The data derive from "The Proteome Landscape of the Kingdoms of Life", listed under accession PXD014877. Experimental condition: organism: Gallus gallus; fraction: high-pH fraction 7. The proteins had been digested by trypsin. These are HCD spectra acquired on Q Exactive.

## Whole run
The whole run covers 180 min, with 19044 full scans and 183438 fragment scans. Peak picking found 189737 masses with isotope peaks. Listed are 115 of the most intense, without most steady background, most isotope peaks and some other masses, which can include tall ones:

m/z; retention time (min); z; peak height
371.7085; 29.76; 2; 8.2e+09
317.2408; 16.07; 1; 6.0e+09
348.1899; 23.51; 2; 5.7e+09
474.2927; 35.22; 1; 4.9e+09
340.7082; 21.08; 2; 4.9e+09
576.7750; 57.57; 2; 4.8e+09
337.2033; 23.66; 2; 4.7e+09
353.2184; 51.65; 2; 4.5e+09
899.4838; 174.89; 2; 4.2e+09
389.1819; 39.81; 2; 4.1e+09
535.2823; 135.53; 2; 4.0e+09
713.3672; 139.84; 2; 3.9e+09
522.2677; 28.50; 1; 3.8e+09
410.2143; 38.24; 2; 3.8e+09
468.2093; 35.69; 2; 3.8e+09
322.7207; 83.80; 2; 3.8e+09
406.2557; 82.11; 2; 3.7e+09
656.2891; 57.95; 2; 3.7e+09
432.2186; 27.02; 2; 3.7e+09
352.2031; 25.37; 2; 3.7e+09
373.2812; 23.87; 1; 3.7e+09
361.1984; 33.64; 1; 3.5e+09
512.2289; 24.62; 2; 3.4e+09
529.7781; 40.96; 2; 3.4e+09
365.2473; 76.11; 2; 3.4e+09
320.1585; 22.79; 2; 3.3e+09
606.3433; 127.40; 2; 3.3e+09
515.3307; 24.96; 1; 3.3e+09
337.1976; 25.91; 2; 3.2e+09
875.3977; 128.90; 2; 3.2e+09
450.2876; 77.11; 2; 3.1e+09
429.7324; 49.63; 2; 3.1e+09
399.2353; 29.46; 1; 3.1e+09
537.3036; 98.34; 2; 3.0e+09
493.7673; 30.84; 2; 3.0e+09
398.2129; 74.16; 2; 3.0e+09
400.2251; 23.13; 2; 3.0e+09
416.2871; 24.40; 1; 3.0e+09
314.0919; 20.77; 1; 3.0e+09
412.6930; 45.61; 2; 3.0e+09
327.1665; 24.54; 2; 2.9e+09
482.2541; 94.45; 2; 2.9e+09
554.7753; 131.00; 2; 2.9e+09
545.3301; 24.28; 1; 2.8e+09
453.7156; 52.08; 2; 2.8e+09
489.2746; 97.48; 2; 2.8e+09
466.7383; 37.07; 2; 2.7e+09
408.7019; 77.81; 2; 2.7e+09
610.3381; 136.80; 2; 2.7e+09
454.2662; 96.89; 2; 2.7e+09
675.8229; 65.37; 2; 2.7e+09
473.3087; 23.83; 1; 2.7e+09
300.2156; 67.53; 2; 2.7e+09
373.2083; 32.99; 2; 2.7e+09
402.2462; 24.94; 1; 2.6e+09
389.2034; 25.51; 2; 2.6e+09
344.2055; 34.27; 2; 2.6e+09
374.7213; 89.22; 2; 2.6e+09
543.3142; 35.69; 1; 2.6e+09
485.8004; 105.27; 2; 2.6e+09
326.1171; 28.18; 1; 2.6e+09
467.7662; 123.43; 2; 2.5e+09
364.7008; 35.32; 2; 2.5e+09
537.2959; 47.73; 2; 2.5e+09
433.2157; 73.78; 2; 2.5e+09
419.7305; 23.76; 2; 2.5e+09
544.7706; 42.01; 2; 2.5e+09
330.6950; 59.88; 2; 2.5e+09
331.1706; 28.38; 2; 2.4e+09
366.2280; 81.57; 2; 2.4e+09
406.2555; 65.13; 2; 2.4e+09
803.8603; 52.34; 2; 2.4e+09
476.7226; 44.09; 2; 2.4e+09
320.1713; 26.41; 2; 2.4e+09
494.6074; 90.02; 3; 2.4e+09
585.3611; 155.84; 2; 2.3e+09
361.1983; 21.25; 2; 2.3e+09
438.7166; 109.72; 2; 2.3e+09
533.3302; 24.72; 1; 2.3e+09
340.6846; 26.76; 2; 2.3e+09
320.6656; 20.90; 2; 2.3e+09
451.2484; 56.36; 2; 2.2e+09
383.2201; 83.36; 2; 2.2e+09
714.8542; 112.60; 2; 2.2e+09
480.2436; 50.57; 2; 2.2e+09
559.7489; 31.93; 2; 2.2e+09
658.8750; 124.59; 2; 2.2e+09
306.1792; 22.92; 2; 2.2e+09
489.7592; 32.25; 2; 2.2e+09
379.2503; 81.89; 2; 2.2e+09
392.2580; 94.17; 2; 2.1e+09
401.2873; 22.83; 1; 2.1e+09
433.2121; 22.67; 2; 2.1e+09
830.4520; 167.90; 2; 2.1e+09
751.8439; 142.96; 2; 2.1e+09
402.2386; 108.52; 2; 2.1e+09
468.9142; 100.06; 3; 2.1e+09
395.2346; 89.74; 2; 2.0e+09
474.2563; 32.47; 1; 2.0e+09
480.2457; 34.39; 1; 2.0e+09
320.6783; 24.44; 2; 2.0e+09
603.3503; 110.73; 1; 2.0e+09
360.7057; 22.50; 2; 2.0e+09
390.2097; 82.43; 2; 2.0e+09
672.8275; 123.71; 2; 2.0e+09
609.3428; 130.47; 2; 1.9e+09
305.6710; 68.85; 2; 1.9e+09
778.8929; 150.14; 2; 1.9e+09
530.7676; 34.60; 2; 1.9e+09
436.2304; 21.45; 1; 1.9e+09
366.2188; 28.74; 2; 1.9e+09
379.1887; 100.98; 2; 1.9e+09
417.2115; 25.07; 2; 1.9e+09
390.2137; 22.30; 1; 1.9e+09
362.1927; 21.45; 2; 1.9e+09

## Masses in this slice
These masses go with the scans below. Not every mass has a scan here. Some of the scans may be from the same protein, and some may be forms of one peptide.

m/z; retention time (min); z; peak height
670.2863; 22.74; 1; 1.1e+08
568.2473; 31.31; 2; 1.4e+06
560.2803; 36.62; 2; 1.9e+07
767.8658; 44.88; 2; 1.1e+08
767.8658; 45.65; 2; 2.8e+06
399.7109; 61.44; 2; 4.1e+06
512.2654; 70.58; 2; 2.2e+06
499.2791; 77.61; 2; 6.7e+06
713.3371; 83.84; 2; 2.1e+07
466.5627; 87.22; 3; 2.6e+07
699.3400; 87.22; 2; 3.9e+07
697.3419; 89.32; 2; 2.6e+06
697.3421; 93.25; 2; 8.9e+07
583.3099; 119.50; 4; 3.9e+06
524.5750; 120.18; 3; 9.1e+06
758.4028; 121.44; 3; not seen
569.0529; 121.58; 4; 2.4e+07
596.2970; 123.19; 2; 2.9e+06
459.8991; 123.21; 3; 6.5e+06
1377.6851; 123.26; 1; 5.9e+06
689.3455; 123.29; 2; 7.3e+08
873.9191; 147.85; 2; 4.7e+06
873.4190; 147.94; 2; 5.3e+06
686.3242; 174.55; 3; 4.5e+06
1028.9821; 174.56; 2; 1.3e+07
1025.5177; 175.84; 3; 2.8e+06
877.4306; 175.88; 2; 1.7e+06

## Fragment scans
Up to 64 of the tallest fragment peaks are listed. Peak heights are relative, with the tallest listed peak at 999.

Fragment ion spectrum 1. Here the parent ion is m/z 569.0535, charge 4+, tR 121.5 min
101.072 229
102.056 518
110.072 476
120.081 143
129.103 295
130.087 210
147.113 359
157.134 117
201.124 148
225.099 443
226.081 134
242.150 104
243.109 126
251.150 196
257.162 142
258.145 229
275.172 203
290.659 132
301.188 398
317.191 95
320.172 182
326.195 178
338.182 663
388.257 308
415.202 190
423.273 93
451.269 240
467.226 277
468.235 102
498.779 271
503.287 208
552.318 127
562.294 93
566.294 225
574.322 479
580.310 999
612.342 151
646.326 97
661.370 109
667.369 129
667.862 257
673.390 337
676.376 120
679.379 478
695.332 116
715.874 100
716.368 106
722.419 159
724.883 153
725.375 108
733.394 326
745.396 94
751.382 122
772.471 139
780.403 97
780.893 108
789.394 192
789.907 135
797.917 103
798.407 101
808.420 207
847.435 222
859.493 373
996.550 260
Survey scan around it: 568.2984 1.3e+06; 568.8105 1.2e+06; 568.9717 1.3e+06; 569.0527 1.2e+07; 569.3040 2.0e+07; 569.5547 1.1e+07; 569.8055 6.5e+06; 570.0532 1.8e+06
Annotation:
ion	m/z
y1	147.113
y2	275.172
y3	388.257
y4	503.287
y5	574.322
y6	673.390
y8	859.493
y9	996.550
y9^2	498.779
y11^2	612.342
y12^2	676.376
y13^2	733.394
y14^2	797.917
b2	201.124
b3	338.182
b4	451.269
b5	580.310
b5^2	290.659
b6	679.379
b7	808.420
b13^2	751.382
y1-H2O	129.103
y1-NH3	130.087
y2-H2O	257.162
y2-NH3	258.145
y12-H2O^2	667.369
y12-NH3^2	667.862
y13-NH3^2	724.883
y14-NH3^2	789.394
b3-H2O	320.172
b5-H2O	562.294
b6-H2O	661.370
a4	423.273
a5	552.318
SH internal	225.099
LQ internal	242.150
NQ internal	243.109
HL internal	251.150
SHLE internal	467.226
imm Q	101.072
imm E	102.056
imm H	110.072
Candidates:
1. ISHLEVENQNLHSVVADLQK: 99%
From: Elongation factor 1-delta (EEF1D, A0A8V0Y744)

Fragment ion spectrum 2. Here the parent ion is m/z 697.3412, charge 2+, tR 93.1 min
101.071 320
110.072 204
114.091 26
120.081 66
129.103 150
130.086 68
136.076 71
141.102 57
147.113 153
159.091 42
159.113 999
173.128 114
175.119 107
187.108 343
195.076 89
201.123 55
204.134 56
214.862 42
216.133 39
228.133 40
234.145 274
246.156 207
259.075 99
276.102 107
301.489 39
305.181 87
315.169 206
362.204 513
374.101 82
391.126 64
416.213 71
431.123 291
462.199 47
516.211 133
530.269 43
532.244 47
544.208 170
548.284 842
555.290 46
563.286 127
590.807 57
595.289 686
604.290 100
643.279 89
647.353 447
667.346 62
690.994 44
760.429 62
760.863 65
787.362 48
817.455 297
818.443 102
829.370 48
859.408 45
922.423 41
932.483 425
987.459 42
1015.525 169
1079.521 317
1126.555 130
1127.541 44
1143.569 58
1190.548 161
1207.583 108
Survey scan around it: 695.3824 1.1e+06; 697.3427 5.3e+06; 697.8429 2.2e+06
Annotation:
ion	m/z
y1	147.113
y2	234.145
y3	305.181
y4	362.204
y5	548.284
y6	647.353
y7	760.429
y8	817.455
y9	932.483
y10	1079.521
y11	1207.583
y11^2	604.290
b2	187.108
b3	315.169
b4	462.199
y1-H2O	129.103
y1-NH3	130.086
y2-H2O	216.133
y5-H2O	530.269
y10-CH4SO	1015.525
y11-NH3	1190.548
y11-H2O^2	595.289
b8-NH3	829.370
a2	159.113
VQ internal	228.133
QM[+15.9949] internal	276.102
QM[+15.9949]D internal	391.126
imm Q	101.071
imm W	159.091
Candidates:
1. SVQM[+15.9949]DGLVWGASK: 99%
From: Elongation factor 1-delta (EEF1D, A0A8V0Y744)

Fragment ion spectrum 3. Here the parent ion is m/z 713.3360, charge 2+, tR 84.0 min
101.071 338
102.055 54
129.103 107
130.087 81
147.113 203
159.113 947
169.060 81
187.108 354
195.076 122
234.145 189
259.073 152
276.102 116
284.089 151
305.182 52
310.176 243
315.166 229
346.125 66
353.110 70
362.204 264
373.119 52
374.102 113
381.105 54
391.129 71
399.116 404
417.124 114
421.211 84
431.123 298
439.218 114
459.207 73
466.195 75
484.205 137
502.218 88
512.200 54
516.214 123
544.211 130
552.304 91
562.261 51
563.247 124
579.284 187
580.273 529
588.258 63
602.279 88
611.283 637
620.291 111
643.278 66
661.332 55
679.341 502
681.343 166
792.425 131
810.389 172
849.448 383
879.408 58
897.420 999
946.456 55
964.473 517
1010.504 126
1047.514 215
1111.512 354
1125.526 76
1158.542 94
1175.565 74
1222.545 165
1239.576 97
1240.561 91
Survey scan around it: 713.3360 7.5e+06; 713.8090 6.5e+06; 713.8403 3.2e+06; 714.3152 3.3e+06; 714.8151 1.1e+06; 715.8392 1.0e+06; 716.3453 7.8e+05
Relative to scan 2, the neutral mass is about 31.99 Da heavier. The peaks in common include scan 2's b2, b3, y1, y2, y3 and y4. Moved by the same mass: that scan's y5 to 580.273, y6 to 679.341, y7 to 792.425, y8 to 849.448, y9 to 964.473.
Annotation:
ion	m/z
y1	147.113
y2	234.145
y3	305.182
y4	362.204
y5	580.273
y6	679.341
y7	792.425
y8	849.448
y9	964.473
y10	1111.512
y11	1239.576
y11^2	620.291
b2	187.108
b3	315.166
y1-H2O	129.103
y1-NH3	130.087
y5-H2O	562.261
y5-NH3	563.247
y6-H2O	661.332
y9-H2O	946.456
y10-CH4SO	1047.514
y11-CH4SO	1175.565
y11-NH3	1222.545
y11-H2O^2	611.283
a2	159.113
precursor-CH4SO^2	681.343
QM[+15.9949] internal	276.102
QM[+15.9949]D internal	391.129
imm Q	101.071
Candidates:
1. SVQM[+15.9949]DGLVW[+31.9898]GASK: 90%
From: Elongation factor 1-delta (EEF1D, A0A8V0Y744)

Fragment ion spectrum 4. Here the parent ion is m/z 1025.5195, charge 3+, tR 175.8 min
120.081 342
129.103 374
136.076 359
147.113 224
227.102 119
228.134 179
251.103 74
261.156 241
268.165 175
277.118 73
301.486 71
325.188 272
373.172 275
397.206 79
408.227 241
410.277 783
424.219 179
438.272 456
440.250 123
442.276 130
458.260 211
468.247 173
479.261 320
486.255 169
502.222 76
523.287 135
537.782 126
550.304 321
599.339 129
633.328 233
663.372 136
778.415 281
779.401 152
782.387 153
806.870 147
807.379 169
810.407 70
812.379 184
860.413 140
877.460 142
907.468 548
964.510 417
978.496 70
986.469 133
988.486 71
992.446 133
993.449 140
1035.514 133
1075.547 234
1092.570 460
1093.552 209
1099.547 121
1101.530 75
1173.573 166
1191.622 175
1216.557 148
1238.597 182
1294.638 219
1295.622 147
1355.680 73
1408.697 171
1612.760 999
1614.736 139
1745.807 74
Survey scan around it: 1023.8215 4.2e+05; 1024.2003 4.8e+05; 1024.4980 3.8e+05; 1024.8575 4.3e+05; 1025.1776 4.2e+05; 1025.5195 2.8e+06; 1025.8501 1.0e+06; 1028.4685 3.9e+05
Annotation:
ion	m/z
y1	147.113
y2	261.156
y3	408.227
y4	479.261
y5	550.304
y6	663.372
y7	778.415
y9	964.510
y10	1092.570
y11	1191.622
y20^2	1173.573
y22^2	1294.638
y24^2	1408.697
b4	373.172
b5	486.255
b6	599.339
b9	986.469
b10	1099.547
b15^2	860.413
y10-NH3	1075.547
y10-H2O^2	537.782
y18-H2O^2	1035.514
b5-H2O	468.247
a2	129.103
a5	458.260
VQ internal	228.134
FE internal	277.118
imm F	120.081
imm Y	136.076
Candidates:
1. VGTDILEEEITKFEDYVQSVDIAAFNK with an M+1 precursor: 99%
From: Elongation factor 1-delta (EEF1D, A0A8V0Y744)

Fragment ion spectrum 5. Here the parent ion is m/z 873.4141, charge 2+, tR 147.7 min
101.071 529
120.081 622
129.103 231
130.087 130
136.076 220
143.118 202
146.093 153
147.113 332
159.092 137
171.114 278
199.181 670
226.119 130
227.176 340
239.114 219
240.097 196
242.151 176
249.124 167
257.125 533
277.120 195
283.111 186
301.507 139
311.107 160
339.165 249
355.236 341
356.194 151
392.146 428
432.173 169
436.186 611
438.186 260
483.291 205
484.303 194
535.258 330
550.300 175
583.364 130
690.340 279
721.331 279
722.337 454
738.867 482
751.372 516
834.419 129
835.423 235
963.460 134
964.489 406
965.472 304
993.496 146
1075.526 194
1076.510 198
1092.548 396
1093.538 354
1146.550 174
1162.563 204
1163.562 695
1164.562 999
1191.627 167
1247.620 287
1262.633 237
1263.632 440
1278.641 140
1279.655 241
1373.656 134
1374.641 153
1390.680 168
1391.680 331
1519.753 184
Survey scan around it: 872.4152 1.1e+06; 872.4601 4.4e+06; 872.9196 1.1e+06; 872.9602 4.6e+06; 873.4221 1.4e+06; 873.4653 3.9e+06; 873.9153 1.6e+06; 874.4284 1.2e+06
Annotation:
ion	m/z
y1	147.113
y5	550.300
y11	1191.627
b2	277.120
b3	392.146
y1-H2O	129.103
y1-NH3	130.087
y10-NH3	1075.526
a2	249.124
imm Q	101.071
imm F	120.081
imm Y	136.076
Candidates:
1. FEDYVQSVDIAAFNK: 65%
From: Elongation factor 1-delta (EEF1D, A0A8V0Y744), if the peptide is right

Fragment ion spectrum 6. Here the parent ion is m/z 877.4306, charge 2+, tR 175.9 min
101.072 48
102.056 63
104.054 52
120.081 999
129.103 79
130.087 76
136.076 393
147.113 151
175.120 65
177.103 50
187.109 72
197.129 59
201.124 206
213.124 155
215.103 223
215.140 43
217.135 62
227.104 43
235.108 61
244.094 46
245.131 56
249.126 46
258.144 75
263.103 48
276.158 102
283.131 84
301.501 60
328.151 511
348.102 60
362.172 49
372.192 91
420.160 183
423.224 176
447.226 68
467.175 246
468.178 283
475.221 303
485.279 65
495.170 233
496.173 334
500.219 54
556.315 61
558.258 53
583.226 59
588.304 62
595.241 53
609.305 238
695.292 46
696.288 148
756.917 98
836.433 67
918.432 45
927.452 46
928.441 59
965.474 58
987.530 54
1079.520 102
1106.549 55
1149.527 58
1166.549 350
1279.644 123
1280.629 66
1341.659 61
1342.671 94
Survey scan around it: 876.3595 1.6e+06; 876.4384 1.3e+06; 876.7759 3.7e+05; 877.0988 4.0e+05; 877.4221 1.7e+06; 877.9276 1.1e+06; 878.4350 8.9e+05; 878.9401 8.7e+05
Annotation:
ion	m/z
y1	147.113
y2	276.158
y3	423.224
y4	609.305
y6	836.433
y7	965.474
y8	1079.520
y9	1166.549
y10	1279.644
b2	213.124
b3	328.151
b4	475.221
b5	588.304
y1-H2O	129.103
y1-NH3	130.087
y2-H2O	258.144
y9-NH3	1149.527
a4	447.226
VD-CO internal	187.109
LS internal	201.124
VD internal	215.103
DF-CO internal	235.108
NE internal	244.094
DF internal	263.103
VDF internal	362.172
imm E	102.056
imm F	120.081
Candidates:
1. [+42.0106]-AVDFLSNENIWFEK: 90%
From: Elongation factor 1-delta (EEF1D, A0A8V0Y744)

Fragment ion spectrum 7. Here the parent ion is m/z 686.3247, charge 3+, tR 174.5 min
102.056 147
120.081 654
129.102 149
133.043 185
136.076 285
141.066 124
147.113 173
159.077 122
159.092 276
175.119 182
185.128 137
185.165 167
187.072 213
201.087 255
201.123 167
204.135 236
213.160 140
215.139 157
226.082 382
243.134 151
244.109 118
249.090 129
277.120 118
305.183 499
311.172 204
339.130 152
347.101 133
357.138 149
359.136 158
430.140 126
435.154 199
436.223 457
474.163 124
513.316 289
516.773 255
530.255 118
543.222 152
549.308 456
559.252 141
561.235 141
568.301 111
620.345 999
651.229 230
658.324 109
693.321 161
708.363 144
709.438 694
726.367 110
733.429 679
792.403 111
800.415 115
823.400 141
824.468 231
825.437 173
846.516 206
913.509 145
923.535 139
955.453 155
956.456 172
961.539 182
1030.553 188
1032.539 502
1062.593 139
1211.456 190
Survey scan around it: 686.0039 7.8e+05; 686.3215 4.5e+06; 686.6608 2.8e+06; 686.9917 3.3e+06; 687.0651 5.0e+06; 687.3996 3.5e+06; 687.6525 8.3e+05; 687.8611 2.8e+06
Annotation:
ion	m/z
y1	147.113
y2	204.135
y3	305.183
y4	436.223
y5	549.308
y6	620.345
y7	733.429
y8	846.516
y9	961.539
y10	1062.593
b2	187.072
b3	347.101
b5	561.235
b11	1211.456
y1-H2O	129.102
b4-H2O	430.140
b5-H2O	543.222
a2	159.077
TM[+15.9949]AD internal	435.154
imm C(cam)	133.043
Candidates:
1. ADC[+57.0215]TITM[+15.9949]ADTDLLALMTGK: 99%
From: Sterol carrier protein 2 (SCP2, Q07598)

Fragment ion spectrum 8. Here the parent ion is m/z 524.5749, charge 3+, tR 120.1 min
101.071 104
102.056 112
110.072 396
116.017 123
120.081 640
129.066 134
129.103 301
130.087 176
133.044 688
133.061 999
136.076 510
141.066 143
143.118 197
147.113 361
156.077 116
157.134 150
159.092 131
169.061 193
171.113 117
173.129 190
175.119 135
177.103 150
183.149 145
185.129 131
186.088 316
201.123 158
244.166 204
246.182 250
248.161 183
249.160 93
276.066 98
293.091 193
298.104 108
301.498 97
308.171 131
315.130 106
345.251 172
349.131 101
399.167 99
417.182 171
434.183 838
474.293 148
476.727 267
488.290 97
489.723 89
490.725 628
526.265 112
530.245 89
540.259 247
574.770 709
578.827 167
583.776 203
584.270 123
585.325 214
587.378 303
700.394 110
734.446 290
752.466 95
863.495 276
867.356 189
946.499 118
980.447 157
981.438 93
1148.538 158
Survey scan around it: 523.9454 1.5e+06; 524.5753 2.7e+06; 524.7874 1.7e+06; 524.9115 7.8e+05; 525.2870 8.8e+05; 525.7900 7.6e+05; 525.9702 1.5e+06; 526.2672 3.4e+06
Annotation:
ion	m/z
y1	133.061
y2	293.091
b2	171.113
b3	308.171
b7	867.356
b7^2	434.183
b8	980.447
b8^2	490.725
b9^2	540.259
b10^2	583.776
y2-NH3	276.066
b10-H2O	1148.538
b10-H2O^2	574.770
a2	143.118
SL-CO internal	173.129
SL internal	201.123
imm H	110.072
imm F	120.081
imm C(cam)	133.044
Candidates:
1. GIHFC[+57.0215]HDLVSLC[+57.0215]N: 99%
From: glutaminase (GLS2, A0A8V0YM08)

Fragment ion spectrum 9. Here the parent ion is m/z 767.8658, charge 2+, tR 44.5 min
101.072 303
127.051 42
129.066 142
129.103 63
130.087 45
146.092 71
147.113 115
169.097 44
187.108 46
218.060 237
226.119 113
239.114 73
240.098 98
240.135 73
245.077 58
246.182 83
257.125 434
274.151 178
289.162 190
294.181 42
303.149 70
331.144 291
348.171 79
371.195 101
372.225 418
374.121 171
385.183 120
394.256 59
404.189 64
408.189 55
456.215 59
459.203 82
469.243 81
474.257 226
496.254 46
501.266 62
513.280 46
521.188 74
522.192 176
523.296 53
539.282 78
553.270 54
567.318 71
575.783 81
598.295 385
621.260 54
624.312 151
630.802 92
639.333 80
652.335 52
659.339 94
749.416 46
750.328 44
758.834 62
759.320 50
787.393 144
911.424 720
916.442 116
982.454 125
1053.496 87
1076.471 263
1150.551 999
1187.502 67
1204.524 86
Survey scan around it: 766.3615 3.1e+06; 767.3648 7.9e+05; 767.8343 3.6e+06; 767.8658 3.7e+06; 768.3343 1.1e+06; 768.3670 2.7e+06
Annotation:
ion	m/z
y3	289.162
y4	404.189
y6	598.295
y9	911.424
y9^2	456.215
y10	982.454
y11	1053.496
y12	1150.551
y12^2	575.783
b2	129.066
b3	257.125
b4	385.183
b6	553.270
b7	624.312
y13-H2O^2	630.802
b3-H2O	239.114
b3-NH3	240.098
a2	101.072
PA internal	169.097
QP internal	226.119
PAA internal	240.135
Candidates:
1. GAQQPAAPSEPPDGGR: 99%
From: glutaminase (GLS2, A0A8V0YM08)

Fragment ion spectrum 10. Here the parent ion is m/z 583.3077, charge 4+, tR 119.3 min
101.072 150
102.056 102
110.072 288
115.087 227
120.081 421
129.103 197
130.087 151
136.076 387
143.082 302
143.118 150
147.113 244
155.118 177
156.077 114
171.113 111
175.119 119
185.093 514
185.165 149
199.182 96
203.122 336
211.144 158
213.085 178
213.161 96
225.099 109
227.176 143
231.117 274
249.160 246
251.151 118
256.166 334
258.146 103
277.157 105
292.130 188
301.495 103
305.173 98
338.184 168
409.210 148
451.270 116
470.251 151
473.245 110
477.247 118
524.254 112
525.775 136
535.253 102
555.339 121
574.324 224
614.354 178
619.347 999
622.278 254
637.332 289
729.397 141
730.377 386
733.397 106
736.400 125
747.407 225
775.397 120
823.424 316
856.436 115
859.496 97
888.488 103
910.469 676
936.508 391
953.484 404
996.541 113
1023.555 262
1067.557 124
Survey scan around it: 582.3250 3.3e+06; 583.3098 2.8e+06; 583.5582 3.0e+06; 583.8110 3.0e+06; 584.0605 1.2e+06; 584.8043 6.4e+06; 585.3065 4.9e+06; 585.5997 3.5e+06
Annotation:
ion	m/z
y1	147.113
y5	574.324
y8	859.496
y9	996.541
y13^2	733.397
b3	338.184
b4	451.270
b5	637.332
b6	736.400
y1-H2O	129.103
y1-NH3	130.087
y2-NH3	258.146
imm Q	101.072
imm E	102.056
imm H	110.072
Candidates:
1. ISHLE[+57.0215]VENQNLHSVVADLQK: 40%
From: Elongation factor 1-delta (EEF1D, A0A8V0Y744), if the peptide is right

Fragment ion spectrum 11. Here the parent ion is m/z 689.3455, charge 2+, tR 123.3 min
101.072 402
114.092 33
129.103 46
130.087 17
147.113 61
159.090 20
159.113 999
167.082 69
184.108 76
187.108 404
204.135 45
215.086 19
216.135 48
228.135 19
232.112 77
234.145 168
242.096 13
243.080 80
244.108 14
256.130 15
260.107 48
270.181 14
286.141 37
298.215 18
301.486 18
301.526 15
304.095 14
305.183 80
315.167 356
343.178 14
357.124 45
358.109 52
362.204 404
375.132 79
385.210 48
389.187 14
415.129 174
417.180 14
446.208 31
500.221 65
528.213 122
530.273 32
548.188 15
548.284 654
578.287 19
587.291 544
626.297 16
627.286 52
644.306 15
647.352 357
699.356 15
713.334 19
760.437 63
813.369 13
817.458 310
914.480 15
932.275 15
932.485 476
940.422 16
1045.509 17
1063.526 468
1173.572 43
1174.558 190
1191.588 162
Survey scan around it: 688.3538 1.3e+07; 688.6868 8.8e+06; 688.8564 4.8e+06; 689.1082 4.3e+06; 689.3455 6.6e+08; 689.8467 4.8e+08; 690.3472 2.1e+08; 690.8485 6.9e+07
Against scan 2, the neutral mass is about 15.99 Da lighter. The peaks in common include scan 2's y2, y3, y4, y5, y6, y7, y8 and y9. Moved by the same mass: scan 2's b4 to 446.208, y10 to 1063.526, y11 to 1191.588.
Annotation:
ion	m/z
y1	147.113
y2	234.145
y3	305.183
y4	362.204
y5	548.284
y6	647.352
y7	760.437
y8	817.458
y9	932.485
y10	1063.526
y11	1191.588
b2	187.108
b3	315.167
b4	446.208
y1-H2O	129.103
y1-NH3	130.087
y2-H2O	216.135
y5-H2O	530.273
y9-H2O	914.480
y10-H2O	1045.509
y11-H2O	1173.572
y11-NH3	1174.558
y11-H2O^2	587.291
b7-H2O	713.334
a2	159.113
VQ internal	228.135
QM-CO internal	232.112
WG internal	244.108
QM internal	260.107
GLV internal	270.181
DGL internal	286.141
MDG internal	304.095
VWG internal	343.178
QMD internal	375.132
DGLV internal	385.210
MDGL internal	417.180
imm Q	101.072
imm W	159.090
Candidates:
1. SVQMDGLVWGASK: 99%
From: Elongation factor 1-delta (EEF1D, A0A8V0Y744)

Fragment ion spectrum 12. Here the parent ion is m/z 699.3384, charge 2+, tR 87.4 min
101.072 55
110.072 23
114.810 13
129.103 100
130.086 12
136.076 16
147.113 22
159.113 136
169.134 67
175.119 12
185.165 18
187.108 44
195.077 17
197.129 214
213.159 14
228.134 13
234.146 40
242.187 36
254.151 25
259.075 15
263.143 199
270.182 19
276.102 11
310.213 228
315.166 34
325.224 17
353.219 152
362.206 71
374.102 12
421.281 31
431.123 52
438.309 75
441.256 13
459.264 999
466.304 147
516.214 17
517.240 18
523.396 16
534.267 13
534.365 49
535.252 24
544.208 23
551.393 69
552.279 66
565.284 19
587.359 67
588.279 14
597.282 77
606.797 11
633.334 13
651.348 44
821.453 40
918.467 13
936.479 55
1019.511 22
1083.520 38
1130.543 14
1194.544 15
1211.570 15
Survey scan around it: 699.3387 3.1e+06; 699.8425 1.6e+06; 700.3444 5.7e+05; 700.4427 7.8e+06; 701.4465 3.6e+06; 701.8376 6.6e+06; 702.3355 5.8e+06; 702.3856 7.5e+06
Relative to scan 2, the neutral mass is about 3.99 Da heavier. Shared peaks include scan 2's b2, b3, y1, y2 and y4. Shifted by that mass: scan 2's y5 to 552.279, y6 to 651.348, y8 to 821.453, y9 to 936.479, y10 to 1083.520.
Annotation:
ion	m/z
y1	147.113
y2	234.146
y4	362.206
y5	552.279
y6	651.348
y8	821.453
y9	936.479
y10	1083.520
y11	1211.570
b2	187.108
b3	315.166
y1-H2O	129.103
y1-NH3	130.086
y5-H2O	534.267
y5-NH3	535.252
y6-H2O	633.334
y9-H2O	918.467
y10-CH4SO	1019.511
y11-NH3	1194.544
y11-H2O^2	597.282
a2	159.113
GLV internal	270.182
imm Q	101.072
Candidates:
1. SVQM[+15.9949]DGLVW[+3.9949]GASK: 90%
From: Elongation factor 1-delta (EEF1D, A0A8V0Y744)

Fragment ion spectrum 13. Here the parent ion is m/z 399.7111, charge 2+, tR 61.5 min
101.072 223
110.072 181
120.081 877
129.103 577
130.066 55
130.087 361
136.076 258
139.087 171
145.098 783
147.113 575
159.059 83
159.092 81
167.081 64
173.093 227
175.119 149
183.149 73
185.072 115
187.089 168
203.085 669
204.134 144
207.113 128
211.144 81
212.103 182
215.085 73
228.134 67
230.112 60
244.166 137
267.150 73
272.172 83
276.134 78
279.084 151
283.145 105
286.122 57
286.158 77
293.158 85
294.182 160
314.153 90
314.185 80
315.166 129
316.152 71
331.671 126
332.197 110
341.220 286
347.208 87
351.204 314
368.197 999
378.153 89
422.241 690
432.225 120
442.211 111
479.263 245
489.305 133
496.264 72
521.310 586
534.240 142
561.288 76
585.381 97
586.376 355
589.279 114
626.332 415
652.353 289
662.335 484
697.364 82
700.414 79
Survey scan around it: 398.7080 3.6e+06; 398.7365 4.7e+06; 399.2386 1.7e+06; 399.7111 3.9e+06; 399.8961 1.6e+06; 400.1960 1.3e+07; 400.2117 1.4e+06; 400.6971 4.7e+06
Annotation:
ion	m/z
y1	147.113
y2	204.134
y3	332.197
y4	479.263
y5	626.332
y6	697.364
b2	173.093
y1-H2O	129.103
y1-NH3	130.087
y3-H2O	314.185
y3-NH3	315.166
a2	145.098
imm Q	101.072
imm F	120.081
Candidates:
1. TAFFQGK: 99%
From: Sterol carrier protein 2 (SCP2, Q07598)

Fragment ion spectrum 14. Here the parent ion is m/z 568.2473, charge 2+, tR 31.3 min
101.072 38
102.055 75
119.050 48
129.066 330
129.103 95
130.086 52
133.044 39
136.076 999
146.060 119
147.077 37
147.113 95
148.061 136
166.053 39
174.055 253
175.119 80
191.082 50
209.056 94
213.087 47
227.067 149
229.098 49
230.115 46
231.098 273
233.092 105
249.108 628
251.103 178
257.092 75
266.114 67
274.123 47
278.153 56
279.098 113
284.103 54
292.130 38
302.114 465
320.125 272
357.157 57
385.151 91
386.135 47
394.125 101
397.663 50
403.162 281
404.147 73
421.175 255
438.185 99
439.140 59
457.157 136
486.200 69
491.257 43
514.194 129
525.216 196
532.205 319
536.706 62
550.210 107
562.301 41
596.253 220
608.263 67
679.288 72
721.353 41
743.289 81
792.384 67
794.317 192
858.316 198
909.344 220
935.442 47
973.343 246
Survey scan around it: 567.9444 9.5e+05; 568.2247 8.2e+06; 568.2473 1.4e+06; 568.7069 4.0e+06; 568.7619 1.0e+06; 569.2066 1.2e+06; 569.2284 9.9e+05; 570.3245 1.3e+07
Annotation: -
Candidates: no confident match

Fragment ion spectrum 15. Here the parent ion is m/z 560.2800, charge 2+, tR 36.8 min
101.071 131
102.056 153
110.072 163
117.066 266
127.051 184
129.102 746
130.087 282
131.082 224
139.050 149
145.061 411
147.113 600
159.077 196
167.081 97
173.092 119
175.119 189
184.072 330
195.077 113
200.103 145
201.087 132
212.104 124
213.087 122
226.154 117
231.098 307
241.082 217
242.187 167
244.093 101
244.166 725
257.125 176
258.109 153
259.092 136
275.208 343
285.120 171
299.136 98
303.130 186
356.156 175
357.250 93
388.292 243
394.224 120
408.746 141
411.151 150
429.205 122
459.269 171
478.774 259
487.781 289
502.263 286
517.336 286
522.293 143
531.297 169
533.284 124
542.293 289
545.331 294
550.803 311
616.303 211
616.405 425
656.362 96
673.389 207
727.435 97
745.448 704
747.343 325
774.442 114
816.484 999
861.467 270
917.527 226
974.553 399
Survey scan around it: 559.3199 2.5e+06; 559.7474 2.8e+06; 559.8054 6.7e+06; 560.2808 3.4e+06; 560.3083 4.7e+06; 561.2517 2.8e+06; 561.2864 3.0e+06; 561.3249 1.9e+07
Annotation:
ion	m/z
y1	147.113
y2	244.166
y3	357.250
y5	545.331
y6	673.389
y7	774.442
y8	861.467
b2	259.092
y1-H2O	129.102
y1-NH3	130.087
y2-H2O	226.154
y6-NH3	656.362
b2-H2O	241.082
a1	102.056
a2	231.098
imm Q	101.071
Candidates:
1. EESTQSTLPK: 99%
From: Centrosomal protein 20 (CEP20, Q5ZJ24)
Further peaks fit a co-eluting peptide: GSGTAEVELKK (2+), giving b2 145.061, y2 275.208, b4 303.130, y3 388.292, y4 517.336, y5 616.405, y6 745.448, y7 816.484, y8 917.527, y9 974.553

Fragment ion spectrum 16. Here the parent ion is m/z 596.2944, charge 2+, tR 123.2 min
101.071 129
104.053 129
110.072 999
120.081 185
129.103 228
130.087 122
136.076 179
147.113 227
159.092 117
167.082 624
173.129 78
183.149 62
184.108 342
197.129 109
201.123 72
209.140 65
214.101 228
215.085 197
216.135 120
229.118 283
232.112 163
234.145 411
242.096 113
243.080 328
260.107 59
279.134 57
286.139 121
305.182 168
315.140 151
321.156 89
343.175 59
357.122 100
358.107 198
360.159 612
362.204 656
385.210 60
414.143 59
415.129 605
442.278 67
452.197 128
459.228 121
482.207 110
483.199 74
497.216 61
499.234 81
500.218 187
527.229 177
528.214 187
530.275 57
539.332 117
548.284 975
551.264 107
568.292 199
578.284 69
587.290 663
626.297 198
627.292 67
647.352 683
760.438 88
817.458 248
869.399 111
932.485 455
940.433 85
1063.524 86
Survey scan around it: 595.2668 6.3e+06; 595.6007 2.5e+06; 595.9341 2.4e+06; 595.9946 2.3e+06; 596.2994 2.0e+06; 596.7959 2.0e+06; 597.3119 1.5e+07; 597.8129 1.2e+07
Against scan 11, this peptide measures about 186.10 Da lighter. The peaks in common include that scan's y3, y4, y5, y6, y7, y8, y9 and y10. Moved by the same mass: scan 11's b4 to 260.107 (b2 here).
Annotation:
ion	m/z
y1	147.113
y2	234.145
y3	305.182
y4	362.204
y5	548.284
y6	647.352
y7	760.438
y8	817.458
y9	932.485
y10	1063.524
b2	260.107
y1-H2O	129.103
y1-NH3	130.087
y2-H2O	216.135
y5-H2O	530.275
b2-H2O	242.096
b2-NH3	243.080
b3-H2O	357.122
b3-NH3	358.107
b4-H2O	414.143
b4-NH3	415.129
b5-H2O	527.229
b5-NH3	528.214
b6-H2O	626.297
b8-H2O	869.399
b9-H2O	940.433
a1	101.071
a2	232.112
precursor-H2O^2	587.290
DGL internal	286.139
VWG internal	343.175
DGLV internal	385.210
imm M	104.053
imm W	159.092
Candidates:
1. QMDGLVWGASK: 99%
From: Elongation factor 1-delta (EEF1D, A0A8V0Y744)

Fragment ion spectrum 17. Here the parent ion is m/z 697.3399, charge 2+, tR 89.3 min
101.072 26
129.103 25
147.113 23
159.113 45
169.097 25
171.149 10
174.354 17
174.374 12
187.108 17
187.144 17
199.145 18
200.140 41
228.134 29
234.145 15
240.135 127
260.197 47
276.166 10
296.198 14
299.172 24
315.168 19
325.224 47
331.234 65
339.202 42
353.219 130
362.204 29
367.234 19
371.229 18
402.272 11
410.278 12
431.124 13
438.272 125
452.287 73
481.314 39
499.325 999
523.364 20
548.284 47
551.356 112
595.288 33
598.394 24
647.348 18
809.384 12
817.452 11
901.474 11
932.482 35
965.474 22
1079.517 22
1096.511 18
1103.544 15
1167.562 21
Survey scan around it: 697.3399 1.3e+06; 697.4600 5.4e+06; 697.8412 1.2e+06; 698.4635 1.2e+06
The same precursor as scan 2, but 4 min earlier. Recurring here: that scan's y1, y2, y4, y5, y6, y8, y9 and y10.
Annotation:
ion	m/z
y1	147.113
y2	234.145
y4	362.204
y5	548.284
y6	647.348
y8	817.452
y9	932.482
y10	1079.517
b2	187.108
b3	315.168
y1-H2O	129.103
y11-H2O^2	595.288
b2-H2O	169.097
a2	159.113
imm Q	101.072
Candidates:
1. SVQM[+15.9949]DGLVWGASK: 90%
From: Elongation factor 1-delta (EEF1D, A0A8V0Y744)
Further peaks fit a co-eluting peptide: NIAMGVNLNSM[+15.9949]SK (2+), giving b2 228.134, b3 299.172, y7 809.384, y9 965.474, y10 1096.511

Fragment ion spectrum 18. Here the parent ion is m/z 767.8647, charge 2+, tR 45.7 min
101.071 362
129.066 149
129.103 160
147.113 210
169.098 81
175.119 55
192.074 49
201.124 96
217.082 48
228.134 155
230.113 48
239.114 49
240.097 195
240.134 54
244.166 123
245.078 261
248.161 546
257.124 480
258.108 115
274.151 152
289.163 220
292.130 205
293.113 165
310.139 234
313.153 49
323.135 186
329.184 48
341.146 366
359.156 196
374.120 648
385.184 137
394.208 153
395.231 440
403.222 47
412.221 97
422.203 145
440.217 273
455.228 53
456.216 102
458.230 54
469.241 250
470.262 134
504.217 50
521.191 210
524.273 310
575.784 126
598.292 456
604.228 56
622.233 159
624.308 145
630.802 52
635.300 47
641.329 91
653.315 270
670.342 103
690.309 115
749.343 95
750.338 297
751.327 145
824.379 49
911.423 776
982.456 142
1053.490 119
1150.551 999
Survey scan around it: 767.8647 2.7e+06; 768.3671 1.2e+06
The same precursor as scan 9. The peaks in common include that scan's y3, y6, y9, y9^2, y10, y11, y12 and y12^2.
Annotation:
ion	m/z
y1	175.119
y3	289.163
y6	598.292
y9	911.423
y9^2	456.216
y10	982.456
y11	1053.490
y12	1150.551
y12^2	575.784
b2	129.066
b3	257.124
b4	385.184
b7	624.308
y13-H2O^2	630.802
b3-H2O	239.114
b3-NH3	240.097
a2	101.071
PAA internal	240.134
PPD internal	310.139
Candidates:
1. GAQQPAAPSEPPDGGR: 99%
From: glutaminase (GLS2, A0A8V0YM08)

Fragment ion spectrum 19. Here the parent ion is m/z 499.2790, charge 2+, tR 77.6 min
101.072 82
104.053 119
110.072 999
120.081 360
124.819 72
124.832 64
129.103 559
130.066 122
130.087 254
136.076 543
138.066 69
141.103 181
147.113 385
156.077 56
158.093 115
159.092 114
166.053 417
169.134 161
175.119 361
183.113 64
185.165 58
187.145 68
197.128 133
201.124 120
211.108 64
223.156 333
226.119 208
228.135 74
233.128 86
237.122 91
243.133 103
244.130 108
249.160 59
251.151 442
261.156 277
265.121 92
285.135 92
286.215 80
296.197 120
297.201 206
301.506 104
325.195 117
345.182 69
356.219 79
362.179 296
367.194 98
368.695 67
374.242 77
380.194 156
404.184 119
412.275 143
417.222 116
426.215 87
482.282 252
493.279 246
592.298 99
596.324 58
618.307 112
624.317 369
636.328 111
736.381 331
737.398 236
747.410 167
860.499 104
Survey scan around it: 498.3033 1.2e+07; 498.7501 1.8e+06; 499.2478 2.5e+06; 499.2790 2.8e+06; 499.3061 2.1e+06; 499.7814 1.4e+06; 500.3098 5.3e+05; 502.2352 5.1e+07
Annotation:
ion	m/z
y1	147.113
y2	261.156
y3	374.242
y6	747.410
y7	860.499
b2	251.151
b3	380.194
b4	493.279
b5	624.317
b6	737.398
y1-H2O	129.103
y1-NH3	130.087
y2-NH3	244.130
b3-H2O	362.179
b7-H2O^2	417.222
a2	223.156
a5	596.324
IN internal	228.135
LE internal	243.133
LEI internal	356.219
imm M	104.053
imm H	110.072
Candidates:
1. HLEIMINK: 99%
From: Sterol carrier protein 2 (SCP2, Q07598)

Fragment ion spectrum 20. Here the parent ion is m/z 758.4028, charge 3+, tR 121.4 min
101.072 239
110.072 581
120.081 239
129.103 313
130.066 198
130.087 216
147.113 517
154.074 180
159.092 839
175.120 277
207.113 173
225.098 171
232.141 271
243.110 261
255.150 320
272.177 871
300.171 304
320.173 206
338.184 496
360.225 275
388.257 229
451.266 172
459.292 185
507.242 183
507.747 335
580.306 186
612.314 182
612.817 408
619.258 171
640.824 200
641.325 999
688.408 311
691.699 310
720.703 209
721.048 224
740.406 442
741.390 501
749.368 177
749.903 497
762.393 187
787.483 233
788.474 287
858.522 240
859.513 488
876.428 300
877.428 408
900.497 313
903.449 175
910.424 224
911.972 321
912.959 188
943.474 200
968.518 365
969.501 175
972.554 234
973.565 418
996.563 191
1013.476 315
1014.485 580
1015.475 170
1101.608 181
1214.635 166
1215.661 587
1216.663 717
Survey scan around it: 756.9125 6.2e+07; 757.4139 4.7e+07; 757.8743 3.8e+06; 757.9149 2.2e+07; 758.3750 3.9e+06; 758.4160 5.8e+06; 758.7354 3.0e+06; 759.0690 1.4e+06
Same neutral mass as scan 1, in a different charge state and at about the same time. The peaks in common include scan 1's b3, b4, b5, y1, y3 and y9.
Annotation:
ion	m/z
y1	147.113
y3	388.257
y9	996.563
y16^2	911.972
y17^2	968.518
y18^3	691.699
b3	338.184
b4	451.266
b5	580.306
b17^2	943.474
y1-H2O	129.103
y1-NH3	130.087
y16-NH3^2	903.449
b3-H2O	320.173
imm Q	101.072
imm H	110.072
Candidates:
1. ISHLEVENQNLHSVVADLQK: 90%
From: Elongation factor 1-delta (EEF1D, A0A8V0Y744)

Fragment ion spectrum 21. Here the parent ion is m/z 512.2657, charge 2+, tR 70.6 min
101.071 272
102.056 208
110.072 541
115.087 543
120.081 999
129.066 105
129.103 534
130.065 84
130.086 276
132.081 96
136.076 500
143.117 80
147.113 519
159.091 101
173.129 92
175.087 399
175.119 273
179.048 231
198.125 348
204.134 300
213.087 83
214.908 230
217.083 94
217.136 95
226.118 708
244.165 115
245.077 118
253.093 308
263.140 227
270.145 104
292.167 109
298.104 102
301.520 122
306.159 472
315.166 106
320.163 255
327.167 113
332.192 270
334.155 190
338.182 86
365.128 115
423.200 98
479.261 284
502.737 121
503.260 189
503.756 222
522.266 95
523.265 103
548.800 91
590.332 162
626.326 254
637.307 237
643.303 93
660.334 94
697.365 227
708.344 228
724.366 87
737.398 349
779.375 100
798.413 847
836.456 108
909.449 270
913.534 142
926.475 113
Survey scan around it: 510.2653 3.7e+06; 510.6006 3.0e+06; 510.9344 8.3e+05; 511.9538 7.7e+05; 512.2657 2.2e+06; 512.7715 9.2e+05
Relative to scan 13, the neutral mass is about 225.11 Da heavier. The peaks in common include scan 13's y1, y2, y3, y4, y5 and y6.
Annotation:
ion	m/z
y1	147.113
y2	204.134
y3	332.192
y4	479.261
y5	626.326
y6	697.365
y7	798.413
y8	926.475
b2	226.118
b3	327.167
y1-H2O	129.103
y1-NH3	130.086
y3-NH3	315.166
y8-NH3	909.449
a2	198.125
precursor-H2O^2	503.260
precursor-NH3^2	503.756
TAF internal	320.163
FFQ internal	423.200
imm Q	101.071
imm F	120.081
Candidates:
1. PQTAFFQGK: 99%
From: Sterol carrier protein 2 (SCP2, Q07598)

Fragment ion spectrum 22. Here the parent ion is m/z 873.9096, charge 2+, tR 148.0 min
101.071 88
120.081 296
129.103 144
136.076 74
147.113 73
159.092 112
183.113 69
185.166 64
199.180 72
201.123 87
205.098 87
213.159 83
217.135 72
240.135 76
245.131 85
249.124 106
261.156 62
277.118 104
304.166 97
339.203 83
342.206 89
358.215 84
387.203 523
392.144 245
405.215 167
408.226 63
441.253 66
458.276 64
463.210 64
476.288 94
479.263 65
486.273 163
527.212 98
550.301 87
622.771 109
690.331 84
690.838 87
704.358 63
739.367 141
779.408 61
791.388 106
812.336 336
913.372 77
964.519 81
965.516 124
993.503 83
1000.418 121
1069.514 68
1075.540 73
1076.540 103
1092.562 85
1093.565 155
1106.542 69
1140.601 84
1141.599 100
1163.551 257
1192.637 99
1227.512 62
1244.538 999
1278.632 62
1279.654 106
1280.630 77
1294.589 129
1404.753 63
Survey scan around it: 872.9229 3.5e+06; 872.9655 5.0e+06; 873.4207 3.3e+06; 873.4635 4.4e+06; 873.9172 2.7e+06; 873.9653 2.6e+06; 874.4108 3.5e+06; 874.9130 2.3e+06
Annotation:
ion	m/z
y1	147.113
y2	261.156
y3	408.226
y4	479.263
y5	550.301
y9	964.519
y10	1093.565
y11	1192.637
b2	277.118
b3	392.144
y1-H2O	129.103
y10-H2O	1075.540
y10-NH3	1076.540
y14-H2O^2	791.388
a2	249.124
imm F	120.081
imm Y	136.076
Candidates:
1. FEDYVQ[+0.9840]SVDIAAFNK: 85%
From: Elongation factor 1-delta (EEF1D, A0A8V0Y744)

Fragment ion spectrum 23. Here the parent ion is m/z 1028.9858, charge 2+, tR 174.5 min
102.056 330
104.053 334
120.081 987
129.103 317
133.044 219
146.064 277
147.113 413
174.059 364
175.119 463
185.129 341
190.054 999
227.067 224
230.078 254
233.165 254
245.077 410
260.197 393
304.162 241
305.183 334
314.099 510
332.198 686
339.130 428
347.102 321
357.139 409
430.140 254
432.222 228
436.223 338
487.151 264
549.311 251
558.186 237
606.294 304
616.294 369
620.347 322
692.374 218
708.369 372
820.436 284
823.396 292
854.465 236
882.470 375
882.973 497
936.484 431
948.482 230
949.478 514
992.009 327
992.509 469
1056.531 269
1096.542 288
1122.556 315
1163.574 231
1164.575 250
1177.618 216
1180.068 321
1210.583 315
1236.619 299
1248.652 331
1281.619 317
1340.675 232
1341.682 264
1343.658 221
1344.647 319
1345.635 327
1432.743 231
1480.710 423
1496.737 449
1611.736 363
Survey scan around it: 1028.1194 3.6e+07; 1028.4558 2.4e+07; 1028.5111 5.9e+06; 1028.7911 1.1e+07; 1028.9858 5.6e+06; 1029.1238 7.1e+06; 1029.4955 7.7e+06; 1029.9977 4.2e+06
Same neutral mass as scan 7, at another charge and at about the same time. Recurring here: scan 7's b3, y1, y3, y4, y5 and y6.
Annotation:
ion	m/z
y1	147.113
y3	305.183
y4	436.223
y5	549.311
y6	620.347
y11	1177.618
y12	1248.652
y14	1496.737
b3	347.102
y1-H2O	129.103
y14-CH4SO	1432.743
b4-H2O	430.140
imm M	104.053
imm C(cam)	133.044
Candidates:
1. ADC[+57.0215]TITM[+15.9949]ADTDLLALMTGK: 99%
From: Sterol carrier protein 2 (SCP2, Q07598)
Further peaks fit a co-eluting peptide: FTLDC[+57.0215]THPVEDGIMDAANFEQFLQER (3+), giving y1 175.119, y2 304.162, y3 432.222, y5 692.374, y6 820.436, y7 949.478, y8 1096.542, y9 1210.583, y10 1281.619

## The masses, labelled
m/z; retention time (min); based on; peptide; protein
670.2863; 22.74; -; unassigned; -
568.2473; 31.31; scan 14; unassigned; -
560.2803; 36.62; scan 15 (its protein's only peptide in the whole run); EESTQSTLPK; CEP20 (rests on one peptide)
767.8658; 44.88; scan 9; GAQQPAAPSEPPDGGR; GLS2
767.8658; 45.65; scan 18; GAQQPAAPSEPPDGGR; GLS2
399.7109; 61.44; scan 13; TAFFQGK; SCP2
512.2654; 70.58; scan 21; PQTAFFQGK; SCP2
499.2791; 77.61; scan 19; HLEIMINK; SCP2
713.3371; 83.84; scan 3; SVQM[+15.9949]DGLVW[+31.9898]GASK; EEF1D
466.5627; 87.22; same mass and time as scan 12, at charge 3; SVQM[+15.9949]DGLVW[+3.9949]GASK; EEF1D
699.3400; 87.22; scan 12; SVQM[+15.9949]DGLVW[+3.9949]GASK; EEF1D
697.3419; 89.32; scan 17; SVQM[+15.9949]DGLVWGASK; EEF1D
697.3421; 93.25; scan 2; SVQM[+15.9949]DGLVWGASK; EEF1D
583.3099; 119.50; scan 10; ISHLE[+57.0215]VENQNLHSVVADLQK (only a guess); EEF1D, if the peptide is right
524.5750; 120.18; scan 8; GIHFC[+57.0215]HDLVSLC[+57.0215]N; GLS2
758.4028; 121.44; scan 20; ISHLEVENQNLHSVVADLQK; EEF1D
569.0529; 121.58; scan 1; ISHLEVENQNLHSVVADLQK; EEF1D
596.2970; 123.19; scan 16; QMDGLVWGASK; EEF1D
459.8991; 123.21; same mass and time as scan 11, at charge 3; SVQMDGLVWGASK; EEF1D
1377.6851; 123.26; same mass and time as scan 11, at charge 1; SVQMDGLVWGASK; EEF1D
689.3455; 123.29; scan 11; SVQMDGLVWGASK; EEF1D
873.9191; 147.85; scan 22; FEDYVQ[+0.9840]SVDIAAFNK; EEF1D
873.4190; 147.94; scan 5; FEDYVQSVDIAAFNK (uncertain); EEF1D, if the peptide is right
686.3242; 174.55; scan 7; ADC[+57.0215]TITM[+15.9949]ADTDLLALMTGK; SCP2
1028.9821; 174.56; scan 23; ADC[+57.0215]TITM[+15.9949]ADTDLLALMTGK; SCP2
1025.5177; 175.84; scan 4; VGTDILEEEITKFEDYVQSVDIAAFNK with an M+1 precursor; EEF1D
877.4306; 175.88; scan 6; [+42.0106]-AVDFLSNENIWFEK; EEF1D

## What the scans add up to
- Scans 1, 2, 3, 4, 6, 11, 12, 16, 17, 20 and 22: 6 peptides of Elongation factor 1-delta (EEF1D, A0A8V0Y744). These scans cover residues 436-449, 539-558, 685-697 and 719-745 of its 746 residues. Scans 5 and 10 may belong here too.
- Scans 7, 13, 19, 21 and 23: 4 peptides of Sterol carrier protein 2 (SCP2, Q07598). These scans cover residues 146-153, 493-511 and 514-522 of its 547 residues.
- Scans 8, 9 and 18: 2 peptides of glutaminase (GLS2, A0A8V0YM08). These scans cover residues 71-86 and 517-529 of its 672 residues.